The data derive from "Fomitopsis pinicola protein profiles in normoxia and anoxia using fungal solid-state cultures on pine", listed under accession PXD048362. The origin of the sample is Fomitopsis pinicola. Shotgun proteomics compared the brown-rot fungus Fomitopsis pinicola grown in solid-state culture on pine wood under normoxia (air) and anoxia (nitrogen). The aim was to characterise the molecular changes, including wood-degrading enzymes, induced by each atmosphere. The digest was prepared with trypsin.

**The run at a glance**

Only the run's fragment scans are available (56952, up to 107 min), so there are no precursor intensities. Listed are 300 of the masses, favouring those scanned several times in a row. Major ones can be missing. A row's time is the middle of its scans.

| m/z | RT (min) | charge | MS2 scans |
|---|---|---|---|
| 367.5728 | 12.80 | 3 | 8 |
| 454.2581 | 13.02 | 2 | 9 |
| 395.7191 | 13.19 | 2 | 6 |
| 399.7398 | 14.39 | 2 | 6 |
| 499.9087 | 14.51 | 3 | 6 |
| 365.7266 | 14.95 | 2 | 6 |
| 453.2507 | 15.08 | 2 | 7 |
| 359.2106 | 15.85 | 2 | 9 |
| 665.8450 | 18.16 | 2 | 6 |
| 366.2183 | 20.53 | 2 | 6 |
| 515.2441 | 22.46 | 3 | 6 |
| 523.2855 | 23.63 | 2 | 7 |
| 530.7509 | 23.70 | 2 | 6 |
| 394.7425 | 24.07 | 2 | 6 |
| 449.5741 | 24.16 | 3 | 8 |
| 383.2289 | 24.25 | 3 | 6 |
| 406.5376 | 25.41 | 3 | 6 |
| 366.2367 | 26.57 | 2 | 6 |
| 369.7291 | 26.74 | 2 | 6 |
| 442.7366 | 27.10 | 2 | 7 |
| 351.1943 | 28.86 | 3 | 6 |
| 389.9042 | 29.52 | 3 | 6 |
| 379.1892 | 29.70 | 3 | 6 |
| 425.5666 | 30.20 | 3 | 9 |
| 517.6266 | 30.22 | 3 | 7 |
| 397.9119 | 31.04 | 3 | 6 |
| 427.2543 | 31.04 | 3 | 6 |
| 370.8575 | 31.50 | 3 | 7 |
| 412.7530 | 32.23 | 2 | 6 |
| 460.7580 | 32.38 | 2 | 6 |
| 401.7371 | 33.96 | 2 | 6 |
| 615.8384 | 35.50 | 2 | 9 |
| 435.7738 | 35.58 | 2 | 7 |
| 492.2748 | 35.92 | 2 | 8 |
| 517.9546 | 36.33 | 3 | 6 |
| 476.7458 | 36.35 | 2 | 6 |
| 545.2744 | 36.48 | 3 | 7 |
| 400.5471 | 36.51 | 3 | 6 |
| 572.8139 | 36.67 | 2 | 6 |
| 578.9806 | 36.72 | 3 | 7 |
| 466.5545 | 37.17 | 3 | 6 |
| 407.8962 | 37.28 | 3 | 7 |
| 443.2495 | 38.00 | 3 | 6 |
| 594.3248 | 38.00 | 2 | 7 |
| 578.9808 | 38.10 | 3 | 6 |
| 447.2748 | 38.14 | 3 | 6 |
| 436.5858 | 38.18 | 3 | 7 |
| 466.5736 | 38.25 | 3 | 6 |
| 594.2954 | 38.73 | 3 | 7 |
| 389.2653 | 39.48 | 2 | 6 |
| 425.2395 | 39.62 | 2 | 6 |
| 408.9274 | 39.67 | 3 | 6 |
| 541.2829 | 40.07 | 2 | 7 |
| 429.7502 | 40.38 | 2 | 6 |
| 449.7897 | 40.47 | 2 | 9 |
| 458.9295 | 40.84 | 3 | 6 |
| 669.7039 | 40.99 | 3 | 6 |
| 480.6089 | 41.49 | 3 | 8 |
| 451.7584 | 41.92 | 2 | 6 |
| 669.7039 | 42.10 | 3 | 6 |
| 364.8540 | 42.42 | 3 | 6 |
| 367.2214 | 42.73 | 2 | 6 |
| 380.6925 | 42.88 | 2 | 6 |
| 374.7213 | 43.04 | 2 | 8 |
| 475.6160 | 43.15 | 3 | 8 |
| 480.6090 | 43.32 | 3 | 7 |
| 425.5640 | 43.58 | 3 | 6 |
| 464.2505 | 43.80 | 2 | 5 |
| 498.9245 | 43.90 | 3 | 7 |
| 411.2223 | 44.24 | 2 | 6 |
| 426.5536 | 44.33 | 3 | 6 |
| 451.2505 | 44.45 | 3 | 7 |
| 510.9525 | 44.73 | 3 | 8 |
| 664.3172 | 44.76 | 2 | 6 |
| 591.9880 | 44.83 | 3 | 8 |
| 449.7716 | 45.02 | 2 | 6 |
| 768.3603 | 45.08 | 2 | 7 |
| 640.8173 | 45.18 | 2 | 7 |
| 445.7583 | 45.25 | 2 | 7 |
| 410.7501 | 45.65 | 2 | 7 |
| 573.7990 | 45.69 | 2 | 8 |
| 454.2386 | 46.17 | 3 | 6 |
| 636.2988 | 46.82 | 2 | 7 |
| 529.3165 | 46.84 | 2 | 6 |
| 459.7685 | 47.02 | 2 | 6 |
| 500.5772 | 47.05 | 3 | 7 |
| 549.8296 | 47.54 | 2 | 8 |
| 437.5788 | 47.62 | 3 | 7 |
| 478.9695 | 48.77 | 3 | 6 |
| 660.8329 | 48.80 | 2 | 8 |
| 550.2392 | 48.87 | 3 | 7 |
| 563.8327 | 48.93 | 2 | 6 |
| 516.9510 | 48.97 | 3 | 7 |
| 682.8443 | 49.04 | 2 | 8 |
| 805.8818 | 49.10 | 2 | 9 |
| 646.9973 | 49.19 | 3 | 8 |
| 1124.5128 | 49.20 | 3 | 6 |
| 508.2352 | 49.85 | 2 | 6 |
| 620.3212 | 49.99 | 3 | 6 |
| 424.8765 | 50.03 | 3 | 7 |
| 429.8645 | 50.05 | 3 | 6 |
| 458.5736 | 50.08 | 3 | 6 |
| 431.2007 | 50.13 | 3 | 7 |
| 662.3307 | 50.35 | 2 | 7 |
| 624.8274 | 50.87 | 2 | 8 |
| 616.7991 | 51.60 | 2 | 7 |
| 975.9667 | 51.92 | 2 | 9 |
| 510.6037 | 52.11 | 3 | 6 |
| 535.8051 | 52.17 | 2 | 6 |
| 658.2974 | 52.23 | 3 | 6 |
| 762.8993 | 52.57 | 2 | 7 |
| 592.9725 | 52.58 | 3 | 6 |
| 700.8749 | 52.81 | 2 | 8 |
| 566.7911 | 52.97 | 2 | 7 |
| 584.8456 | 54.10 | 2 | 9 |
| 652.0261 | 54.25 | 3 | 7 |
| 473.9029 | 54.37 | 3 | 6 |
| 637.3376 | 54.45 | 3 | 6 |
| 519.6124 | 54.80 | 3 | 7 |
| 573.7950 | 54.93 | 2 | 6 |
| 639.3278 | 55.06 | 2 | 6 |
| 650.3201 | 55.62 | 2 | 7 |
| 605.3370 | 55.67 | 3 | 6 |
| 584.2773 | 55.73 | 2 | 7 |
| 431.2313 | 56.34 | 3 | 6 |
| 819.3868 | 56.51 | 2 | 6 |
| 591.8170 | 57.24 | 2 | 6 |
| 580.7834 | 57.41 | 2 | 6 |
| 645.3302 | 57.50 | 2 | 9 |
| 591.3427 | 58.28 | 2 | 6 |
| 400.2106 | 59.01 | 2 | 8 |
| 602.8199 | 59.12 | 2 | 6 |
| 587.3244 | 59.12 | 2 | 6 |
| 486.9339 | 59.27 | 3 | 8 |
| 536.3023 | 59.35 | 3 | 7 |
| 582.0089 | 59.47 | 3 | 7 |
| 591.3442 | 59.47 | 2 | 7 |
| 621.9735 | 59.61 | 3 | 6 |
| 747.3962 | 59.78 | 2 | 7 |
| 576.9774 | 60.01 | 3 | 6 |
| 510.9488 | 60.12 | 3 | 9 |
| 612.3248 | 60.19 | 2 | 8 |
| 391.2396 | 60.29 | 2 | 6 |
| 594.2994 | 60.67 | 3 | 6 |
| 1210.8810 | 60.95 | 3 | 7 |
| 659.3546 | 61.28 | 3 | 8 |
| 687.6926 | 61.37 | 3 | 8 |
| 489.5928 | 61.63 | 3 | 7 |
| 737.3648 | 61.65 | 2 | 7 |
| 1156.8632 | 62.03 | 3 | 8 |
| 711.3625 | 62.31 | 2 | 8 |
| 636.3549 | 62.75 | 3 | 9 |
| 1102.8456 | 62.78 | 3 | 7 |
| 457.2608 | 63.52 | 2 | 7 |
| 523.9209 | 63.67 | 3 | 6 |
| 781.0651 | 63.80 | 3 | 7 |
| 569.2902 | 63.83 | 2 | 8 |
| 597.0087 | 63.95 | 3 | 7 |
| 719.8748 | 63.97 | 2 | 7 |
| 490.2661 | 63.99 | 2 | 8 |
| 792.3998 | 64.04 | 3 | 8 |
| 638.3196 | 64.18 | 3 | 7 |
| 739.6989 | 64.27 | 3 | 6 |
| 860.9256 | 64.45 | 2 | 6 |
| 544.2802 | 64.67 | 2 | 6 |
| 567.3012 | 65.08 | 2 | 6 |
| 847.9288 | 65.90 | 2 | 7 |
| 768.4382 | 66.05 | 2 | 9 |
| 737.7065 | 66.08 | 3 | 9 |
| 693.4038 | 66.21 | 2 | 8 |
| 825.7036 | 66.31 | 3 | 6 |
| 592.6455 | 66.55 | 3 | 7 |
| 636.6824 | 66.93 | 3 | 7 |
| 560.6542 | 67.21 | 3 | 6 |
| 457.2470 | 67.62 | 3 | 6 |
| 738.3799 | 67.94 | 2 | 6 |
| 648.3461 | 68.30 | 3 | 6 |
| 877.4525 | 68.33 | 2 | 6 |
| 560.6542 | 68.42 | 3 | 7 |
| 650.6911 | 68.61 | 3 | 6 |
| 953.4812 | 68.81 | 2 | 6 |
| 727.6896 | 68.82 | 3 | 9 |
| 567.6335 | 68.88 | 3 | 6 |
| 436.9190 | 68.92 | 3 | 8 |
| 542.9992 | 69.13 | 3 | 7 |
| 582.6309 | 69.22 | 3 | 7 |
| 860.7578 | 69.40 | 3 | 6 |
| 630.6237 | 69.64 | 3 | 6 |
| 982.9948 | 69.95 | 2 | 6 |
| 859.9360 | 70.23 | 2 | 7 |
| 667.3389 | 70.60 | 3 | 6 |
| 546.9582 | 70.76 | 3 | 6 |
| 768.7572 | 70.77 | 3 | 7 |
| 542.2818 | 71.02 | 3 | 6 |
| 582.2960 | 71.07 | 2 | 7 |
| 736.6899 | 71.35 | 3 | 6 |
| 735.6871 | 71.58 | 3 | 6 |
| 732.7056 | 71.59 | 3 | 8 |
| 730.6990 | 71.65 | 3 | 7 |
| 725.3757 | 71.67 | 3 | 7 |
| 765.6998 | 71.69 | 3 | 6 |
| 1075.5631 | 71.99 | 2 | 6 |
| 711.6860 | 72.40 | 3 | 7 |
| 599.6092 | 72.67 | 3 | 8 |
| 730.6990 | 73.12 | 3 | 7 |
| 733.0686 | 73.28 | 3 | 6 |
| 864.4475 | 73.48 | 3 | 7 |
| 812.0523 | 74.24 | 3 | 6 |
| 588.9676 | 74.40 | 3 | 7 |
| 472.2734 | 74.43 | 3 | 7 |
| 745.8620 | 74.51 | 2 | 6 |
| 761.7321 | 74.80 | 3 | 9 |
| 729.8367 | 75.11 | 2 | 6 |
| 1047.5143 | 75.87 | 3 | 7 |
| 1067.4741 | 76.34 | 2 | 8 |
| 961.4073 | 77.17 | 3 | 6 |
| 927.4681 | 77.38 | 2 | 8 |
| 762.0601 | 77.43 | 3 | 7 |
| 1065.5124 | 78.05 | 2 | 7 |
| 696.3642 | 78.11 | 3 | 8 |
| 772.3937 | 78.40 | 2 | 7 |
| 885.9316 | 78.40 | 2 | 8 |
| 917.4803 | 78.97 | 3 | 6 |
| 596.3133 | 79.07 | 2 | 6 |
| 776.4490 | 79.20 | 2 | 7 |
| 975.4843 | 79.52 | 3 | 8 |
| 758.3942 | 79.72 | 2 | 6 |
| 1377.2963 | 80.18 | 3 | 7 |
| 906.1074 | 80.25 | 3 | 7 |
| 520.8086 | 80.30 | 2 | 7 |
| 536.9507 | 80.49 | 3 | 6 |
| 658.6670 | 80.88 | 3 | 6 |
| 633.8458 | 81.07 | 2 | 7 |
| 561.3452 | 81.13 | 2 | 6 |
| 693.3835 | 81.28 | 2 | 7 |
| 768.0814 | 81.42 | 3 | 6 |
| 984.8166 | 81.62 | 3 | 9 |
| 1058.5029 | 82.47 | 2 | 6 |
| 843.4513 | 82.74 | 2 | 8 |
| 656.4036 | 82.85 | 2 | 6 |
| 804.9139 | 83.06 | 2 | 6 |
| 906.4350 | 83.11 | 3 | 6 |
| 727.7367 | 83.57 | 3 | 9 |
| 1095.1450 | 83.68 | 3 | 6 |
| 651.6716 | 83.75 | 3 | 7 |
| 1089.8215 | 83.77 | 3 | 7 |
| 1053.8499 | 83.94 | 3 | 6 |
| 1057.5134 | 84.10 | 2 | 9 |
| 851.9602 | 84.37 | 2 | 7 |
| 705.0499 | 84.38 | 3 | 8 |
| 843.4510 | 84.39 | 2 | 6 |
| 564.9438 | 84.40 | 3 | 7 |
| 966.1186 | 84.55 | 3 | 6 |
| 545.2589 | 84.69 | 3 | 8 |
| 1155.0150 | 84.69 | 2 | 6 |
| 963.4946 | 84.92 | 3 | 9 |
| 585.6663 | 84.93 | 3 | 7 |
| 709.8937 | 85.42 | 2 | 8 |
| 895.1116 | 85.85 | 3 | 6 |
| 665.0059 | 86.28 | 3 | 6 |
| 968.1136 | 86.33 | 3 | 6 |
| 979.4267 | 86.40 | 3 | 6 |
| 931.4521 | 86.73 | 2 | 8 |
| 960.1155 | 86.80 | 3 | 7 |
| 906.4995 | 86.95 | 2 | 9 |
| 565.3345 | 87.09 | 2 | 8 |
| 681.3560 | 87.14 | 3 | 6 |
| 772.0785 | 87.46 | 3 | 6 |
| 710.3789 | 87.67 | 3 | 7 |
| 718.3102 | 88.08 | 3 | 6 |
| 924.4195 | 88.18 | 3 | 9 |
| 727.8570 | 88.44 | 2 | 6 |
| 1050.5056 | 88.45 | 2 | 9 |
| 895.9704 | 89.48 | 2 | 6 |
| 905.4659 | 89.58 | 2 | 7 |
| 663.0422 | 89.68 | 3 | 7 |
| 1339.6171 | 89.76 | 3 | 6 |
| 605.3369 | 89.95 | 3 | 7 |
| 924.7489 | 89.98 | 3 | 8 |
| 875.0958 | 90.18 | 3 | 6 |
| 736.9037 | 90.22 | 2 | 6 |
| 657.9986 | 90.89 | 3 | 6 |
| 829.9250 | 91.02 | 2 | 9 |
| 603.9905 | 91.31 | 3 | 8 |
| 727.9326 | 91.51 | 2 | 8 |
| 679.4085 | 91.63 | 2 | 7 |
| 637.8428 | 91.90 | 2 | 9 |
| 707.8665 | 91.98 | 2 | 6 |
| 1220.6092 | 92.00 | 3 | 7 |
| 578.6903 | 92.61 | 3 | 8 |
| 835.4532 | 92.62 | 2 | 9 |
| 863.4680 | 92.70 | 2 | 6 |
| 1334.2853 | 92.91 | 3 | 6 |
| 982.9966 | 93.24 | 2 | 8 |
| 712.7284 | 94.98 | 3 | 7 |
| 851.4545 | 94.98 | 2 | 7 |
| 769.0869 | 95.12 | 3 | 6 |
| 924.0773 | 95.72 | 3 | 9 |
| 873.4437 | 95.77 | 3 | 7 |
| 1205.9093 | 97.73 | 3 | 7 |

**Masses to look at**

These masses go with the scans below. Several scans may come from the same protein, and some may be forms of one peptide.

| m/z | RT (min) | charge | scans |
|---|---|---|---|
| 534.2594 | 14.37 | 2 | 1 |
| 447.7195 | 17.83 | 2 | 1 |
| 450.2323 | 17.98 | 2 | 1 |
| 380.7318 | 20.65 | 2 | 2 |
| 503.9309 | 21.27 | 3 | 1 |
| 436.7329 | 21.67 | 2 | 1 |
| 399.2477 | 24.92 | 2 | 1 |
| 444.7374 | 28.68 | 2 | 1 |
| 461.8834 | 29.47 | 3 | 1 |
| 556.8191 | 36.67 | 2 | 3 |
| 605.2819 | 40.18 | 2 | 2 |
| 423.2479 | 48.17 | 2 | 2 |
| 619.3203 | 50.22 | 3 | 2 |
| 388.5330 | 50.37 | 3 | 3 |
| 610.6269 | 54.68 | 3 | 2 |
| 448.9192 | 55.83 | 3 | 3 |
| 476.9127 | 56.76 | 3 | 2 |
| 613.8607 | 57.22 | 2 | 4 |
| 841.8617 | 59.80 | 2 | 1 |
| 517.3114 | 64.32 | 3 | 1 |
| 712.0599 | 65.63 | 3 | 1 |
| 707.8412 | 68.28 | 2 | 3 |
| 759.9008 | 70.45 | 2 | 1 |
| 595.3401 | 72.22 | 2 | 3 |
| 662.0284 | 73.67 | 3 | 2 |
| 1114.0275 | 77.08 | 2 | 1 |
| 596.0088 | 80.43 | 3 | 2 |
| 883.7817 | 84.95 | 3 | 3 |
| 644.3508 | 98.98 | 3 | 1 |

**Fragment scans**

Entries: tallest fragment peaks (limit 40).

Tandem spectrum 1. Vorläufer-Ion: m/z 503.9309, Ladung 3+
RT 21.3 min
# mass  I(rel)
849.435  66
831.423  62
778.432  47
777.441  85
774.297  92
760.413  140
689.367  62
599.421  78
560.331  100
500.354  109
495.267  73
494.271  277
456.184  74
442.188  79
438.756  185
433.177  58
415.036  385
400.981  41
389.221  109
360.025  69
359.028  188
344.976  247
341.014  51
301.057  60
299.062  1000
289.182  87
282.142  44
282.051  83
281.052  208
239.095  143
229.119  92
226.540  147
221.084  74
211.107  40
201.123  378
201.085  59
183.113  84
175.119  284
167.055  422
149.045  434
Candidate: EGDRGDSGHVIVLR (90%)
Source protein: Choline/carnitine acyltransferase domain-containing protein (FOMPIDRAFT_1117071, S8EDA4, Fomitopsis schrenkii)
Peak identities:
175.119	y1
500.354	y4
599.421	y5
774.297	b8
456.184	b9++

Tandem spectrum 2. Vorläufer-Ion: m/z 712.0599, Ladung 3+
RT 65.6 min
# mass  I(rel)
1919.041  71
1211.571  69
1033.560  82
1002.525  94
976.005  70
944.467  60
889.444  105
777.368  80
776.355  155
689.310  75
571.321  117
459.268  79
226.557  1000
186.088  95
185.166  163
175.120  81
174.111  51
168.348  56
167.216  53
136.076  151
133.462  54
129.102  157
Candidate: GQPSRPLPTVVLLSDDVANR (90%)
Source protein: Ribosomal RNA-processing protein 44 (FOMPIDRAFT_1123315, S8FNU5, Fomitopsis schrenkii)
Peak identities:
175.120	y1
459.268	y4
776.355	y7
889.444	y8
1002.525	y9
186.088	b2

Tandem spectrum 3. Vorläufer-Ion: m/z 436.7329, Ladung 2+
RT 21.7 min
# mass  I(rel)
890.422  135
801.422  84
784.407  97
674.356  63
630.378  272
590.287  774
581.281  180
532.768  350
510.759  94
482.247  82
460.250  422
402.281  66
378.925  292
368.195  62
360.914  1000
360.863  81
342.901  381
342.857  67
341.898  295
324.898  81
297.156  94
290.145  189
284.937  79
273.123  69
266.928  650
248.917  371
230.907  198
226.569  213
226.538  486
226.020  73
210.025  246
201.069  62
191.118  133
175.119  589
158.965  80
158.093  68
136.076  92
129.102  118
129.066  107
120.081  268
Candidate: AGNGLGIDR (99%)
Source protein: Choline/carnitine acyltransferase domain-containing protein (FOMPIDRAFT_1117071, S8EDA4, Fomitopsis schrenkii)
Peak identities:
175.119	y1
290.145	y2
460.250	y4
801.422	y8
129.066	b2
158.093	y1-NH3

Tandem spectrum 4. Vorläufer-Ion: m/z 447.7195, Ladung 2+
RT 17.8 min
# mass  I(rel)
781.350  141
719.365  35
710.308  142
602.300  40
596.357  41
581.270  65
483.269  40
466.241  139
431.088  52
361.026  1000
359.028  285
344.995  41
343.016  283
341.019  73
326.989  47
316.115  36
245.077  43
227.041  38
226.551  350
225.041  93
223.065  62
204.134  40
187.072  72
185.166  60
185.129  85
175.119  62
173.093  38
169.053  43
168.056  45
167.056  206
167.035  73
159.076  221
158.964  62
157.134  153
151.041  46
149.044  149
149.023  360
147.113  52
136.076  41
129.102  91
Candidate: LAEDYGAR (99%)
Source protein: Integral membrane protein (FOMPIDRAFT_1059714, S8FTM1, Fomitopsis schrenkii)
Peak identities:
175.119	y1
466.241	y4
581.270	y5
710.308	y6
781.350	y7
185.129	b2
157.134	a2
136.076	imm(Y)

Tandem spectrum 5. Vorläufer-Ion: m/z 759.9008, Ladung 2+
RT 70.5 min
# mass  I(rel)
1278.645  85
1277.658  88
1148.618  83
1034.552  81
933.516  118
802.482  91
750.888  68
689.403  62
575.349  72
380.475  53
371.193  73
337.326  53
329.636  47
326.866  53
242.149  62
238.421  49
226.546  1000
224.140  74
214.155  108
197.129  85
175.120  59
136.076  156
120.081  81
Candidate: QLENTMLNSISLR (99%)
Source protein: DNA-directed RNA polymerase subunit (FOMPIDRAFT_152872, S8F8U5, Fomitopsis schrenkii)
Peak identities:
175.120	y1
575.349	y5
689.403	y6
802.482	y7
933.516	y8
1034.552	y9
1148.618	y10
1277.658	y11
242.149	b2
371.193	b3
224.140	b2-H2O
214.155	a2
750.888	precursor-H2O++

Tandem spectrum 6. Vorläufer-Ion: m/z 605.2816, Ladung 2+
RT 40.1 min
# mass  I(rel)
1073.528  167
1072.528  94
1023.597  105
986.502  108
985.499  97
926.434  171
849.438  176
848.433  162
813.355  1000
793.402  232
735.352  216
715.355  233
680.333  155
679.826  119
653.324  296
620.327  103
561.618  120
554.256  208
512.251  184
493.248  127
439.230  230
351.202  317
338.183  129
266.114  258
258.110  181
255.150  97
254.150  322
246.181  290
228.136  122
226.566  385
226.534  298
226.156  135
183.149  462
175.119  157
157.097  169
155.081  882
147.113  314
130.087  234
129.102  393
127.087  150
Candidate: EGPIC[Carbamidomethyl]VDTYR (99%)
Source protein: Choline/carnitine acyltransferase domain-containing protein (FOMPIDRAFT_1117071, S8EDA4, Fomitopsis schrenkii)
Peak identities:
175.119	y1
338.183	y2
439.230	y3
554.256	y4
653.324	y5
813.355	y6
926.434	y7
512.251	y8++
266.114	b3-H2O
Looks chimeric with: GAPGVAADVSHIDSASEVK [z=3] - y1 147.113, y2 246.181, y6 620.327, y7 735.352, y8 848.433, y9 985.499, y10 1072.528

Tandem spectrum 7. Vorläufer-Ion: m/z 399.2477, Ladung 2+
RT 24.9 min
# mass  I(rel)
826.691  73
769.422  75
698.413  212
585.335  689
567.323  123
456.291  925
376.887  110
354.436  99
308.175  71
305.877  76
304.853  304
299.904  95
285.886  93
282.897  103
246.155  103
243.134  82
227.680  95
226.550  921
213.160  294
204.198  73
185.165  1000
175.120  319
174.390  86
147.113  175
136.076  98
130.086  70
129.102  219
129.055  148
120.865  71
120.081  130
Candidate: VIEPIAR (99%)
Source protein: Methionine aminopeptidase (FOMPIDRAFT_1026862, S8ESV3, Fomitopsis schrenkii)
Peak identities:
175.120	y1
246.155	y2
456.291	y4
585.335	y5
698.413	y6
213.160	b2
567.323	y5-H2O
185.165	a2
243.134	internal-IE

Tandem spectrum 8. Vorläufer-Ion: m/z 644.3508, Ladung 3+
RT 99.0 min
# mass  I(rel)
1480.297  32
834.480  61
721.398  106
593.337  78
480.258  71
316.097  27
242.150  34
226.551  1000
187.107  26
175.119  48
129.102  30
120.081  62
Candidate: VSPDSWAQLLIQLAYAR (90%)
Source protein: Choline/carnitine acyltransferase domain-containing protein (FOMPIDRAFT_1117071, S8EDA4, Fomitopsis schrenkii)
Peak identities:
175.119	y1
480.258	y4
593.337	y5
721.398	y6
834.480	y7
187.107	b2

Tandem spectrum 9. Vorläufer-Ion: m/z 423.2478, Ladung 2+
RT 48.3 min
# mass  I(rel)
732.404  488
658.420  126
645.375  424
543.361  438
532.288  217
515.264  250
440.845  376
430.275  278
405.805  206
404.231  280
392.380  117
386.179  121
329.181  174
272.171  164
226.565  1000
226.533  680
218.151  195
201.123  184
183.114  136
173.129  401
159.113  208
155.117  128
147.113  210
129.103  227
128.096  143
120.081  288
Candidate: LSIQWAK (99%)
Source protein: RRM domain-containing protein (FOMPIDRAFT_1024438, S8E249, Fomitopsis schrenkii)
Peak identities:
147.113	y1
218.151	y2
404.231	y3
532.288	y4
645.375	y5
732.404	y6
201.123	b2
129.103	y1-H2O
515.264	y4-NH3
183.114	b2-H2O
173.129	a2
329.181	internal-SIQ

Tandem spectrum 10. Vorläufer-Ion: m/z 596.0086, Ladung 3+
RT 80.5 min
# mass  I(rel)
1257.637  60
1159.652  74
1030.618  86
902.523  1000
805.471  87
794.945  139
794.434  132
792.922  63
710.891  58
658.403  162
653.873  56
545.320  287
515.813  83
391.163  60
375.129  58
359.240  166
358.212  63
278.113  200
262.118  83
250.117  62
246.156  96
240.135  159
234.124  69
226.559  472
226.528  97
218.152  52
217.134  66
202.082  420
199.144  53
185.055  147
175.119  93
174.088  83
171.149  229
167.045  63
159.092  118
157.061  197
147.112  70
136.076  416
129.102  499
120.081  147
Candidate: VVDAYLRPILEDALAK (60%); none of these (40%)
Source protein: Cytochrome P450 (FOMPIDRAFT_1158182, S8EG44, Fomitopsis schrenkii), if the peptide is right
Peak identities:
147.112	y1
218.152	y2
794.434	y14++
199.144	b2
129.102	y1-H2O
171.149	a2
136.076	imm(Y)

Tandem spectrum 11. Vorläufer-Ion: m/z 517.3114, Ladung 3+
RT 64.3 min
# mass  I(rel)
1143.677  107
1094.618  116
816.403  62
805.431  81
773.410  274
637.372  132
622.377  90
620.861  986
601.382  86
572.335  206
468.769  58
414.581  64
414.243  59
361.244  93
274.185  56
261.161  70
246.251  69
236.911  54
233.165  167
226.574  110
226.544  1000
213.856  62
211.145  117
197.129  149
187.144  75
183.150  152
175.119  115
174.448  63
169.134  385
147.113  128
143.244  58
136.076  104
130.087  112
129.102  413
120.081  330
Candidate: LPVPPLKDTIDTLK (90%)
Source protein: Choline/carnitine acyltransferase domain-containing protein (FOMPIDRAFT_1117071, S8EDA4, Fomitopsis schrenkii)
Peak identities:
147.113	y1
361.244	y3
805.431	y7
572.335	y10++
620.861	y11++
414.243	y11+++
211.145	b2
129.102	y1-H2O
130.087	y1-NH3
183.150	a2
414.581	y11+++ iso1

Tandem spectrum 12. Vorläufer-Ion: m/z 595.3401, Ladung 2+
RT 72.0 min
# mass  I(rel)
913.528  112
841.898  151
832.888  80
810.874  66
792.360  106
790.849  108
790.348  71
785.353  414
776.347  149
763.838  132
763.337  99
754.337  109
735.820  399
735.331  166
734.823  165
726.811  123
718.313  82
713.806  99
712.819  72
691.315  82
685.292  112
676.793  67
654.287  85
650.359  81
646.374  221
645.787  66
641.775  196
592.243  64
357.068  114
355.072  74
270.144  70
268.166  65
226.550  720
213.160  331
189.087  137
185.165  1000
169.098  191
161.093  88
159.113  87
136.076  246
Candidate: LYPAVPFNIR (60%); none of these (40%)
Source protein: Cytochrome P450 (FOMPIDRAFT_1158182, S8EG44, Fomitopsis schrenkii), if the peptide is right
Peak identities:
646.374	y5
913.528	y8
136.076	imm(Y)

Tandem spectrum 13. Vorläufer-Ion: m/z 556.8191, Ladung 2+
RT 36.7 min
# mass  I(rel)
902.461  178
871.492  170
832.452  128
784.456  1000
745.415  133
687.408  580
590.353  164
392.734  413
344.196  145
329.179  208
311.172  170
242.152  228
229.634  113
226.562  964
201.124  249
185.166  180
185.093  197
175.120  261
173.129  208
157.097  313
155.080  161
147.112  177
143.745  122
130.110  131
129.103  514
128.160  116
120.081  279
Candidate: AGLSPPGTLTAK (90%)
Source protein: Oxysterol-binding protein (FOMPIDRAFT_1026138, S8DM82, Fomitopsis schrenkii)
Peak identities:
147.112	y1
590.353	y6
687.408	y7
784.456	y8
392.734	y8++
871.492	y9
242.152	b3
329.179	b4
129.103	y1-H2O
201.124	y2-NH3
311.172	b4-H2O
157.097	internal-SP-CO
185.093	internal-SP

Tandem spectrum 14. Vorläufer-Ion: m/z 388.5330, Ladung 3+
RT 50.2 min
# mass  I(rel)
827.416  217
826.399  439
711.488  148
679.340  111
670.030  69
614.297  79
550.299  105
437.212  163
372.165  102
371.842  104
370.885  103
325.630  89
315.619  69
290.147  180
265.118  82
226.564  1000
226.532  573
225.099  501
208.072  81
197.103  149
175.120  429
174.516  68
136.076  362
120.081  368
Candidate: ISHFELFDR (99%)
Source protein: Cytochrome P450 (FOMPIDRAFT_1158182, S8EG44, Fomitopsis schrenkii)
Peak identities:
175.120	y1
290.147	y2
437.212	y3
550.299	y4
679.340	y5
826.399	y6
614.297	b5
372.165	internal-SHF
120.081	imm(F)

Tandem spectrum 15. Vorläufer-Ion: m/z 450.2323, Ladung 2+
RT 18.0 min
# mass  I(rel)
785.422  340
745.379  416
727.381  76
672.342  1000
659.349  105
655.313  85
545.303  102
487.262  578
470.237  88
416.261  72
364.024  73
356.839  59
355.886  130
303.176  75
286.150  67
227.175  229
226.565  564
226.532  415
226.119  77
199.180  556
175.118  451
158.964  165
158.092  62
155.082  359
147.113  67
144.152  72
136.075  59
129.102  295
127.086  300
Candidate: GPAEELQR (99%)
Source protein: Choline/carnitine acyltransferase domain-containing protein (FOMPIDRAFT_1117071, S8EDA4, Fomitopsis schrenkii)
Peak identities:
175.118	y1
303.176	y2
416.261	y3
545.303	y4
745.379	y6
155.082	b2
226.119	b3
158.092	y1-NH3
286.150	y2-NH3
727.381	y6-H2O
127.086	a2

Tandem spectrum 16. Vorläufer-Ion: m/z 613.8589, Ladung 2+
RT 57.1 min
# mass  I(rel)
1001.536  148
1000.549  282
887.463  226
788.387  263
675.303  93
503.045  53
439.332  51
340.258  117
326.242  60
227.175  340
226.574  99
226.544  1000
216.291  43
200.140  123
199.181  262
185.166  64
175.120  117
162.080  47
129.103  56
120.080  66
Candidate: LLLEGPTATGVR (90%)
Source protein: Nuclear protein DGCR14 (DAEQUDRAFT_659728, A0A165UND0, Daedalea quercina)
Peak identities:
175.120	y1
887.463	y9
1000.549	y10
227.175	b2
340.258	b3
199.181	a2

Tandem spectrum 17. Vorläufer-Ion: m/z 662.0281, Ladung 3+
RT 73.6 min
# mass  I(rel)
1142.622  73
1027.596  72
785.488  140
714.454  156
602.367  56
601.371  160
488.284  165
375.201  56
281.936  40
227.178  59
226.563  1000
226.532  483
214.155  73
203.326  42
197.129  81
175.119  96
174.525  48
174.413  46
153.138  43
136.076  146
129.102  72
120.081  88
Candidate: QLTDQQKDELALLIAER (99%)
Source protein: TauD/TfdA-like domain-containing protein (FOMPIDRAFT_1059637, S8FU14, Fomitopsis schrenkii)
Peak identities:
175.119	y1
375.201	y3
488.284	y4
601.371	y5
714.454	y6
785.488	y7
1027.596	y9
1142.622	y10
214.155	a2

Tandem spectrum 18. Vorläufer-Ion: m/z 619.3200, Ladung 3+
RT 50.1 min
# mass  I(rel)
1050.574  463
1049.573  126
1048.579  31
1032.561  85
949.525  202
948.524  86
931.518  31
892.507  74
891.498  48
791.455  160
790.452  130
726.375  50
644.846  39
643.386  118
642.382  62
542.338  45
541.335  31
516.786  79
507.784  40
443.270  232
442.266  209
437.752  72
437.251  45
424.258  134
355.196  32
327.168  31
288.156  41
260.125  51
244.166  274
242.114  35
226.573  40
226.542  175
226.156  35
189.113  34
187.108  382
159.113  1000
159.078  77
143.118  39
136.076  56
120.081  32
Candidate: unknown

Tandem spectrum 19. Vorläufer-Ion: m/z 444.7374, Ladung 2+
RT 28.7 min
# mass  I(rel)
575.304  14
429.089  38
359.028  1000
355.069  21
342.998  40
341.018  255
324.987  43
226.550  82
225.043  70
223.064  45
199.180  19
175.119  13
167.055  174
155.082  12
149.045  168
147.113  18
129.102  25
Candidate: EALDEAIK (90%)
Source protein: Methionine aminopeptidase (FOMPIDRAFT_1026862, S8ESV3, Fomitopsis schrenkii)
Peak identities:
147.113	y1
575.304	y5
129.102	y1-H2O

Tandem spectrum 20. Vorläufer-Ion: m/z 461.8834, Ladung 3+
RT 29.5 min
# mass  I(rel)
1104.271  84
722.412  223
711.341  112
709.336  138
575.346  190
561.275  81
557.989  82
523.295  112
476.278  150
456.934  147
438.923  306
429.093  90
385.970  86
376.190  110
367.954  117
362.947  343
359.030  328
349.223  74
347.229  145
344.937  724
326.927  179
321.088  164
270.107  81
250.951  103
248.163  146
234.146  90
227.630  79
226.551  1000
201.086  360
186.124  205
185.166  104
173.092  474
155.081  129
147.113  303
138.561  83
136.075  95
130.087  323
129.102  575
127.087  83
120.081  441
Candidate: unidentified

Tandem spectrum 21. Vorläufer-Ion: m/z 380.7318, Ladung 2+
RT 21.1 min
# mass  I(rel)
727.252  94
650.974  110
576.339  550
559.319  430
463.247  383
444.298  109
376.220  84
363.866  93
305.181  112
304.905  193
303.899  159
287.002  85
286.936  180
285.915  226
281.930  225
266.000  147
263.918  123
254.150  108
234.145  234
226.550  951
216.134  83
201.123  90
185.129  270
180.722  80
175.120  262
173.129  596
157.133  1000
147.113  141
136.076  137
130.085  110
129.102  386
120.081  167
Candidate: ALLSAASK (99%)
Source protein: TauD/TfdA-like domain-containing protein (FOMPIDRAFT_1059637, S8FU14, Fomitopsis schrenkii)
Peak identities:
147.113	y1
234.145	y2
305.181	y3
376.220	y4
463.247	y5
576.339	y6
185.129	b2
129.102	y1-H2O
130.085	y1-NH3
216.134	y2-H2O
157.133	a2
173.129	internal-LS-CO
201.123	internal-LS

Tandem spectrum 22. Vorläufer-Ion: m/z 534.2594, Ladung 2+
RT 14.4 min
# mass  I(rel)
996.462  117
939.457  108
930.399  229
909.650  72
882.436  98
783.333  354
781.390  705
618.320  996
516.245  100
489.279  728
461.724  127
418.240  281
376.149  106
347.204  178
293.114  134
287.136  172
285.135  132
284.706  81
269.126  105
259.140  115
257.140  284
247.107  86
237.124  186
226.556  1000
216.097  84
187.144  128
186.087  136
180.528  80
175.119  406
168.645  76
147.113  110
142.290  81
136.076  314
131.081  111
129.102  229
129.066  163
Candidate: AGGTYEAAATR (99%)
Source protein: Choline/carnitine acyltransferase domain-containing protein (FOMPIDRAFT_1117071, S8EDA4, Fomitopsis schrenkii)
Peak identities:
175.119	y1
347.204	y3
418.240	y4
489.279	y5
618.320	y6
781.390	y7
882.436	y8
939.457	y9
996.462	y10
129.066	b2
186.087	b3
287.136	b4
259.140	y2-NH3
461.724	y9-NH3++
269.126	b4-H2O
216.097	internal-GGT
293.114	internal-YE
136.076	imm(Y)

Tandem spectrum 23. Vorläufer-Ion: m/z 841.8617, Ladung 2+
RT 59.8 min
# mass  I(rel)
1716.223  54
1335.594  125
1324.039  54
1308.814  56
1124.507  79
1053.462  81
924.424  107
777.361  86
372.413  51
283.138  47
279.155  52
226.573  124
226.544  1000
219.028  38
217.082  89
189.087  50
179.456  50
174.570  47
Candidate: TDMPNAEFC[Carbamidomethyl]AEIER (90%)
Source protein: Choline/carnitine acyltransferase domain-containing protein (FOMPIDRAFT_1117071, S8EDA4, Fomitopsis schrenkii)
Peak identities:
777.361	y6
924.424	y7
1053.462	y8
1124.507	y9
1335.594	y11
217.082	b2
189.087	a2
283.138	internal-PNA

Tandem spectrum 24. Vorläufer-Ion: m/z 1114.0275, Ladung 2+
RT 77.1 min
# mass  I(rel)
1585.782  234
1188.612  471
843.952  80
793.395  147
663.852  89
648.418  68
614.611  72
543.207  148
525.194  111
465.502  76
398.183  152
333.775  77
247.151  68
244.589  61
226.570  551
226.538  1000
Candidate: [Gln->pyro-Glu]-QSQTDVPYHPTYTGTVFFR (60%); none of these (40%)
Source protein: Integral membrane protein (FOMPIDRAFT_1059714, S8FTM1, Fomitopsis schrenkii), if the peptide is right
Peak identities:
1188.612	y10
1585.782	y13
793.395	y13++
543.207	b5
525.194	b5-H2O
398.183	internal-PYH

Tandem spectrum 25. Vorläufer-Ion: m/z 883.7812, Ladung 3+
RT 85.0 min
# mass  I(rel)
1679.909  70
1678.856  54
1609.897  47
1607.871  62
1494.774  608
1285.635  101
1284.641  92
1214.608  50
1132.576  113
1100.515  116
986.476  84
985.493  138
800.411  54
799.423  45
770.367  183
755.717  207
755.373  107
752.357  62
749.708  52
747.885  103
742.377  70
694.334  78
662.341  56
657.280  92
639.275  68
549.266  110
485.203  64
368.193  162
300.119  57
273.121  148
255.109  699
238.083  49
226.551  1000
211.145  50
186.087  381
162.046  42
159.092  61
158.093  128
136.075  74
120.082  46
Candidate: NASIPSDGQTALPIALDWHISDATR (90%)
Source protein: Choline/carnitine acyltransferase domain-containing protein (FOMPIDRAFT_1117071, S8EDA4, Fomitopsis schrenkii)
Peak identities:
549.266	y5
662.341	y6
799.423	y7
985.493	y8
1100.515	y9
1284.641	y11
1494.774	y13
747.885	y13++
1607.871	y14
1132.576	y21++
186.087	b2
273.121	b3
255.109	b3-H2O
368.193	b4-H2O
158.093	a2
211.145	internal-IP
300.119	internal-PSD
485.203	internal-PSDGQ
159.092	imm(W)
1285.635	y11 iso1

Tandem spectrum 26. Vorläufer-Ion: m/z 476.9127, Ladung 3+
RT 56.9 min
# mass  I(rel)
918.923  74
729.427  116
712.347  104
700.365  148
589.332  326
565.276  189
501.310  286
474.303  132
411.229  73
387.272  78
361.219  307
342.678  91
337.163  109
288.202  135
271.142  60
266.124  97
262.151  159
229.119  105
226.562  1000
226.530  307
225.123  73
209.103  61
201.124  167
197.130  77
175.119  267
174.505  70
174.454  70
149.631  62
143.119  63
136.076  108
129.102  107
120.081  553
Candidate: AGHAIDFQDLVSR (99%)
Source protein: Cytochrome P450 (FOMPIDRAFT_1158182, S8EG44, Fomitopsis schrenkii)
Peak identities:
175.119	y1
262.151	y2
361.219	y3
474.303	y4
589.332	y5
266.124	b3
337.163	b4
565.276	b6
712.347	b7
700.365	y6-NH3
201.124	internal-ID-CO
209.103	internal-HA
229.119	internal-ID
120.081	imm(F)

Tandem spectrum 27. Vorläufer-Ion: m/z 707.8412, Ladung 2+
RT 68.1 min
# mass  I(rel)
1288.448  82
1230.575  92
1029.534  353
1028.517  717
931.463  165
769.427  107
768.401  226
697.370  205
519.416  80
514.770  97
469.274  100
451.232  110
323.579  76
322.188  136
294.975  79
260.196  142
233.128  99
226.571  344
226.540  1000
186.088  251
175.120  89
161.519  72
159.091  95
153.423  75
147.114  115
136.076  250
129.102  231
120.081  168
Candidate: ANSNPYAFVEFR (99%)
Source protein: RRM domain-containing protein (FOMPIDRAFT_1024438, S8E249, Fomitopsis schrenkii)
Peak identities:
175.120	y1
322.188	y2
451.232	y3
697.370	y5
768.401	y6
931.463	y7
1028.517	y8
514.770	y8++
186.088	b2
120.081	imm(F)
136.076	imm(Y)

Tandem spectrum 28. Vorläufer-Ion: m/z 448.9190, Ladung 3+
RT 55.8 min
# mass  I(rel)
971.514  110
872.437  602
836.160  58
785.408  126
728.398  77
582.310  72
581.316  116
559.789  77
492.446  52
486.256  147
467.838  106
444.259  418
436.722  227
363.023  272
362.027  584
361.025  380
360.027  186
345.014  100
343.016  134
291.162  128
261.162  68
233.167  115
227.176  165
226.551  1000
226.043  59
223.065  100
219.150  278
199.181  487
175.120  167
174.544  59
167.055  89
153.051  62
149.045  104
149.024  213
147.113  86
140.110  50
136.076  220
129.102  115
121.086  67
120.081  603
Candidate: ILFVSGFHPATR (99%)
Source protein: RRM domain-containing protein (FOMPIDRAFT_1024438, S8E249, Fomitopsis schrenkii)
Peak identities:
175.120	y1
444.259	y4
581.316	y5
291.162	y5++
785.408	y7
872.437	y8
436.722	y8++
971.514	y9
486.256	y9++
559.789	y10++
227.176	b2
199.181	a2
233.167	internal-LF-CO
261.162	internal-LF
120.081	imm(F)
121.086	imm(F) iso1

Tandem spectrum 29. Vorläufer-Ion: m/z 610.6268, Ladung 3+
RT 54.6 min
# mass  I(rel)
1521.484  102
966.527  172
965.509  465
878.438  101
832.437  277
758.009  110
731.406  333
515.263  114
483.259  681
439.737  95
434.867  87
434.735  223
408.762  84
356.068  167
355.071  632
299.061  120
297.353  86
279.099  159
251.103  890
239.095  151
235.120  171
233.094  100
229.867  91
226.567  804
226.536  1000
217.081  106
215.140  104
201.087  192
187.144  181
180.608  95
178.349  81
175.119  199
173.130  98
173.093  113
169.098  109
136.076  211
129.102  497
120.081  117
Candidate: DYDTLAADPHNESILR (90%)
Source protein: Choline/carnitine acyltransferase domain-containing protein (FOMPIDRAFT_1117071, S8EDA4, Fomitopsis schrenkii)
Peak identities:
175.119	y1
731.406	y6
434.735	y7++
965.509	y8
483.259	y8++
279.099	b2
251.103	a2
136.076	imm(Y)

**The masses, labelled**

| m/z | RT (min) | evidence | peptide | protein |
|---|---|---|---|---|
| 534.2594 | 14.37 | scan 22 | AGGTYEAAATR | Choline/carnitine acyltransferase domain-containing protein (S8EDA4) |
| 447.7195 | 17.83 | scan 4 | LAEDYGAR | Integral membrane protein (S8FTM1) |
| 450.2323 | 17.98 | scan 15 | GPAEELQR | Choline/carnitine acyltransferase domain-containing protein (S8EDA4) |
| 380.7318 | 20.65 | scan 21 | ALLSAASK | TauD/TfdA-like domain-containing protein (S8FU14) |
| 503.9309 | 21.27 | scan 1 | EGDRGDSGHVIVLR | Choline/carnitine acyltransferase domain-containing protein (S8EDA4) |
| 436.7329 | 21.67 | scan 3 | AGNGLGIDR | Choline/carnitine acyltransferase domain-containing protein (S8EDA4) |
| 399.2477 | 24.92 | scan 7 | VIEPIAR | Methionine aminopeptidase (S8ESV3) |
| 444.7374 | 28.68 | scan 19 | EALDEAIK | Methionine aminopeptidase (S8ESV3) |
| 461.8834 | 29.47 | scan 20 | unknown | - |
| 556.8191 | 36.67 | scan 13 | AGLSPPGTLTAK | Oxysterol-binding protein (S8DM82) |
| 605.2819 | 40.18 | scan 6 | EGPIC[Carbamidomethyl]VDTYR | Choline/carnitine acyltransferase domain-containing protein (S8EDA4) |
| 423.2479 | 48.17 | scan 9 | LSIQWAK | RRM domain-containing protein (S8E249) |
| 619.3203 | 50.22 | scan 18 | unknown | - |
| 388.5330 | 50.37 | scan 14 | ISHFELFDR | Cytochrome P450 (S8EG44) |
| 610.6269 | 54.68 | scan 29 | DYDTLAADPHNESILR | Choline/carnitine acyltransferase domain-containing protein (S8EDA4) |
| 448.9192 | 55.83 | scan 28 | ILFVSGFHPATR | RRM domain-containing protein (S8E249) |
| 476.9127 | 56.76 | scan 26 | AGHAIDFQDLVSR | Cytochrome P450 (S8EG44) |
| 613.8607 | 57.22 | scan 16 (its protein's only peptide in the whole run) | LLLEGPTATGVR | Nuclear protein DGCR14 (A0A165UND0) (rests on one peptide) |
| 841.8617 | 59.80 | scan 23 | TDMPNAEFC[Carbamidomethyl]AEIER | Choline/carnitine acyltransferase domain-containing protein (S8EDA4) |
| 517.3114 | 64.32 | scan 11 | LPVPPLKDTIDTLK | Choline/carnitine acyltransferase domain-containing protein (S8EDA4) |
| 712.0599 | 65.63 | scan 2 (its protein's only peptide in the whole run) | GQPSRPLPTVVLLSDDVANR | Ribosomal RNA-processing protein 44 (S8FNU5) (rests on one peptide) |
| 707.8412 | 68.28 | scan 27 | ANSNPYAFVEFR | RRM domain-containing protein (S8E249) |
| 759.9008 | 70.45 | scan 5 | QLENTMLNSISLR | DNA-directed RNA polymerase subunit (S8F8U5) |
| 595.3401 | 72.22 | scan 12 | LYPAVPFNIR (uncertain) | Cytochrome P450 (S8EG44), if the peptide is right |
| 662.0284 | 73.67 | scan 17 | QLTDQQKDELALLIAER | TauD/TfdA-like domain-containing protein (S8FU14) |
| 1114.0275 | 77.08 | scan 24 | [Gln->pyro-Glu]-QSQTDVPYHPTYTGTVFFR (uncertain) | Integral membrane protein (S8FTM1), if the peptide is right |
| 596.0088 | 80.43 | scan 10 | VVDAYLRPILEDALAK (uncertain) | Cytochrome P450 (S8EG44), if the peptide is right |
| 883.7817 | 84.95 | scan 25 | NASIPSDGQTALPIALDWHISDATR | Choline/carnitine acyltransferase domain-containing protein (S8EDA4) |
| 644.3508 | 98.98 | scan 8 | VSPDSWAQLLIQLAYAR | Choline/carnitine acyltransferase domain-containing protein (S8EDA4) |

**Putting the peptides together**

- Scans 1, 3, 6, 8, 11, 15, 22, 23, 25 and 29: 10 peptides of Choline/carnitine acyltransferase domain-containing protein (FOMPIDRAFT_1117071, S8EDA4, Fomitopsis schrenkii). These scans cover residues 33-46, 72-79, 159-168, 190-203, 256-271, 366-390, 426-442, 452-462, 514-522 and 597-610 of its 632 residues.
- Scans 7 and 19: 2 peptides of Methionine aminopeptidase (FOMPIDRAFT_1026862, S8ESV3, Fomitopsis schrenkii). These scans cover residues 256-263 and 277-283 of its 385 residues.
- Scans 9, 27 and 28: 3 peptides of RRM domain-containing protein (FOMPIDRAFT_1024438, S8E249, Fomitopsis schrenkii). These scans cover residues 4-15, 42-53 and 75-81 of its 187 residues.
- Scans 14 and 26: 2 peptides of Cytochrome P450 (FOMPIDRAFT_1158182, S8EG44, Fomitopsis schrenkii). These scans cover residues 191-199 and 214-226 of its 609 residues. Scans 10 and 12 may belong here too.
- Scans 17 and 21: 2 peptides of TauD/TfdA-like domain-containing protein (FOMPIDRAFT_1059637, S8FU14, Fomitopsis schrenkii). These scans cover residues 82-89 and 108-124 of its 415 residues.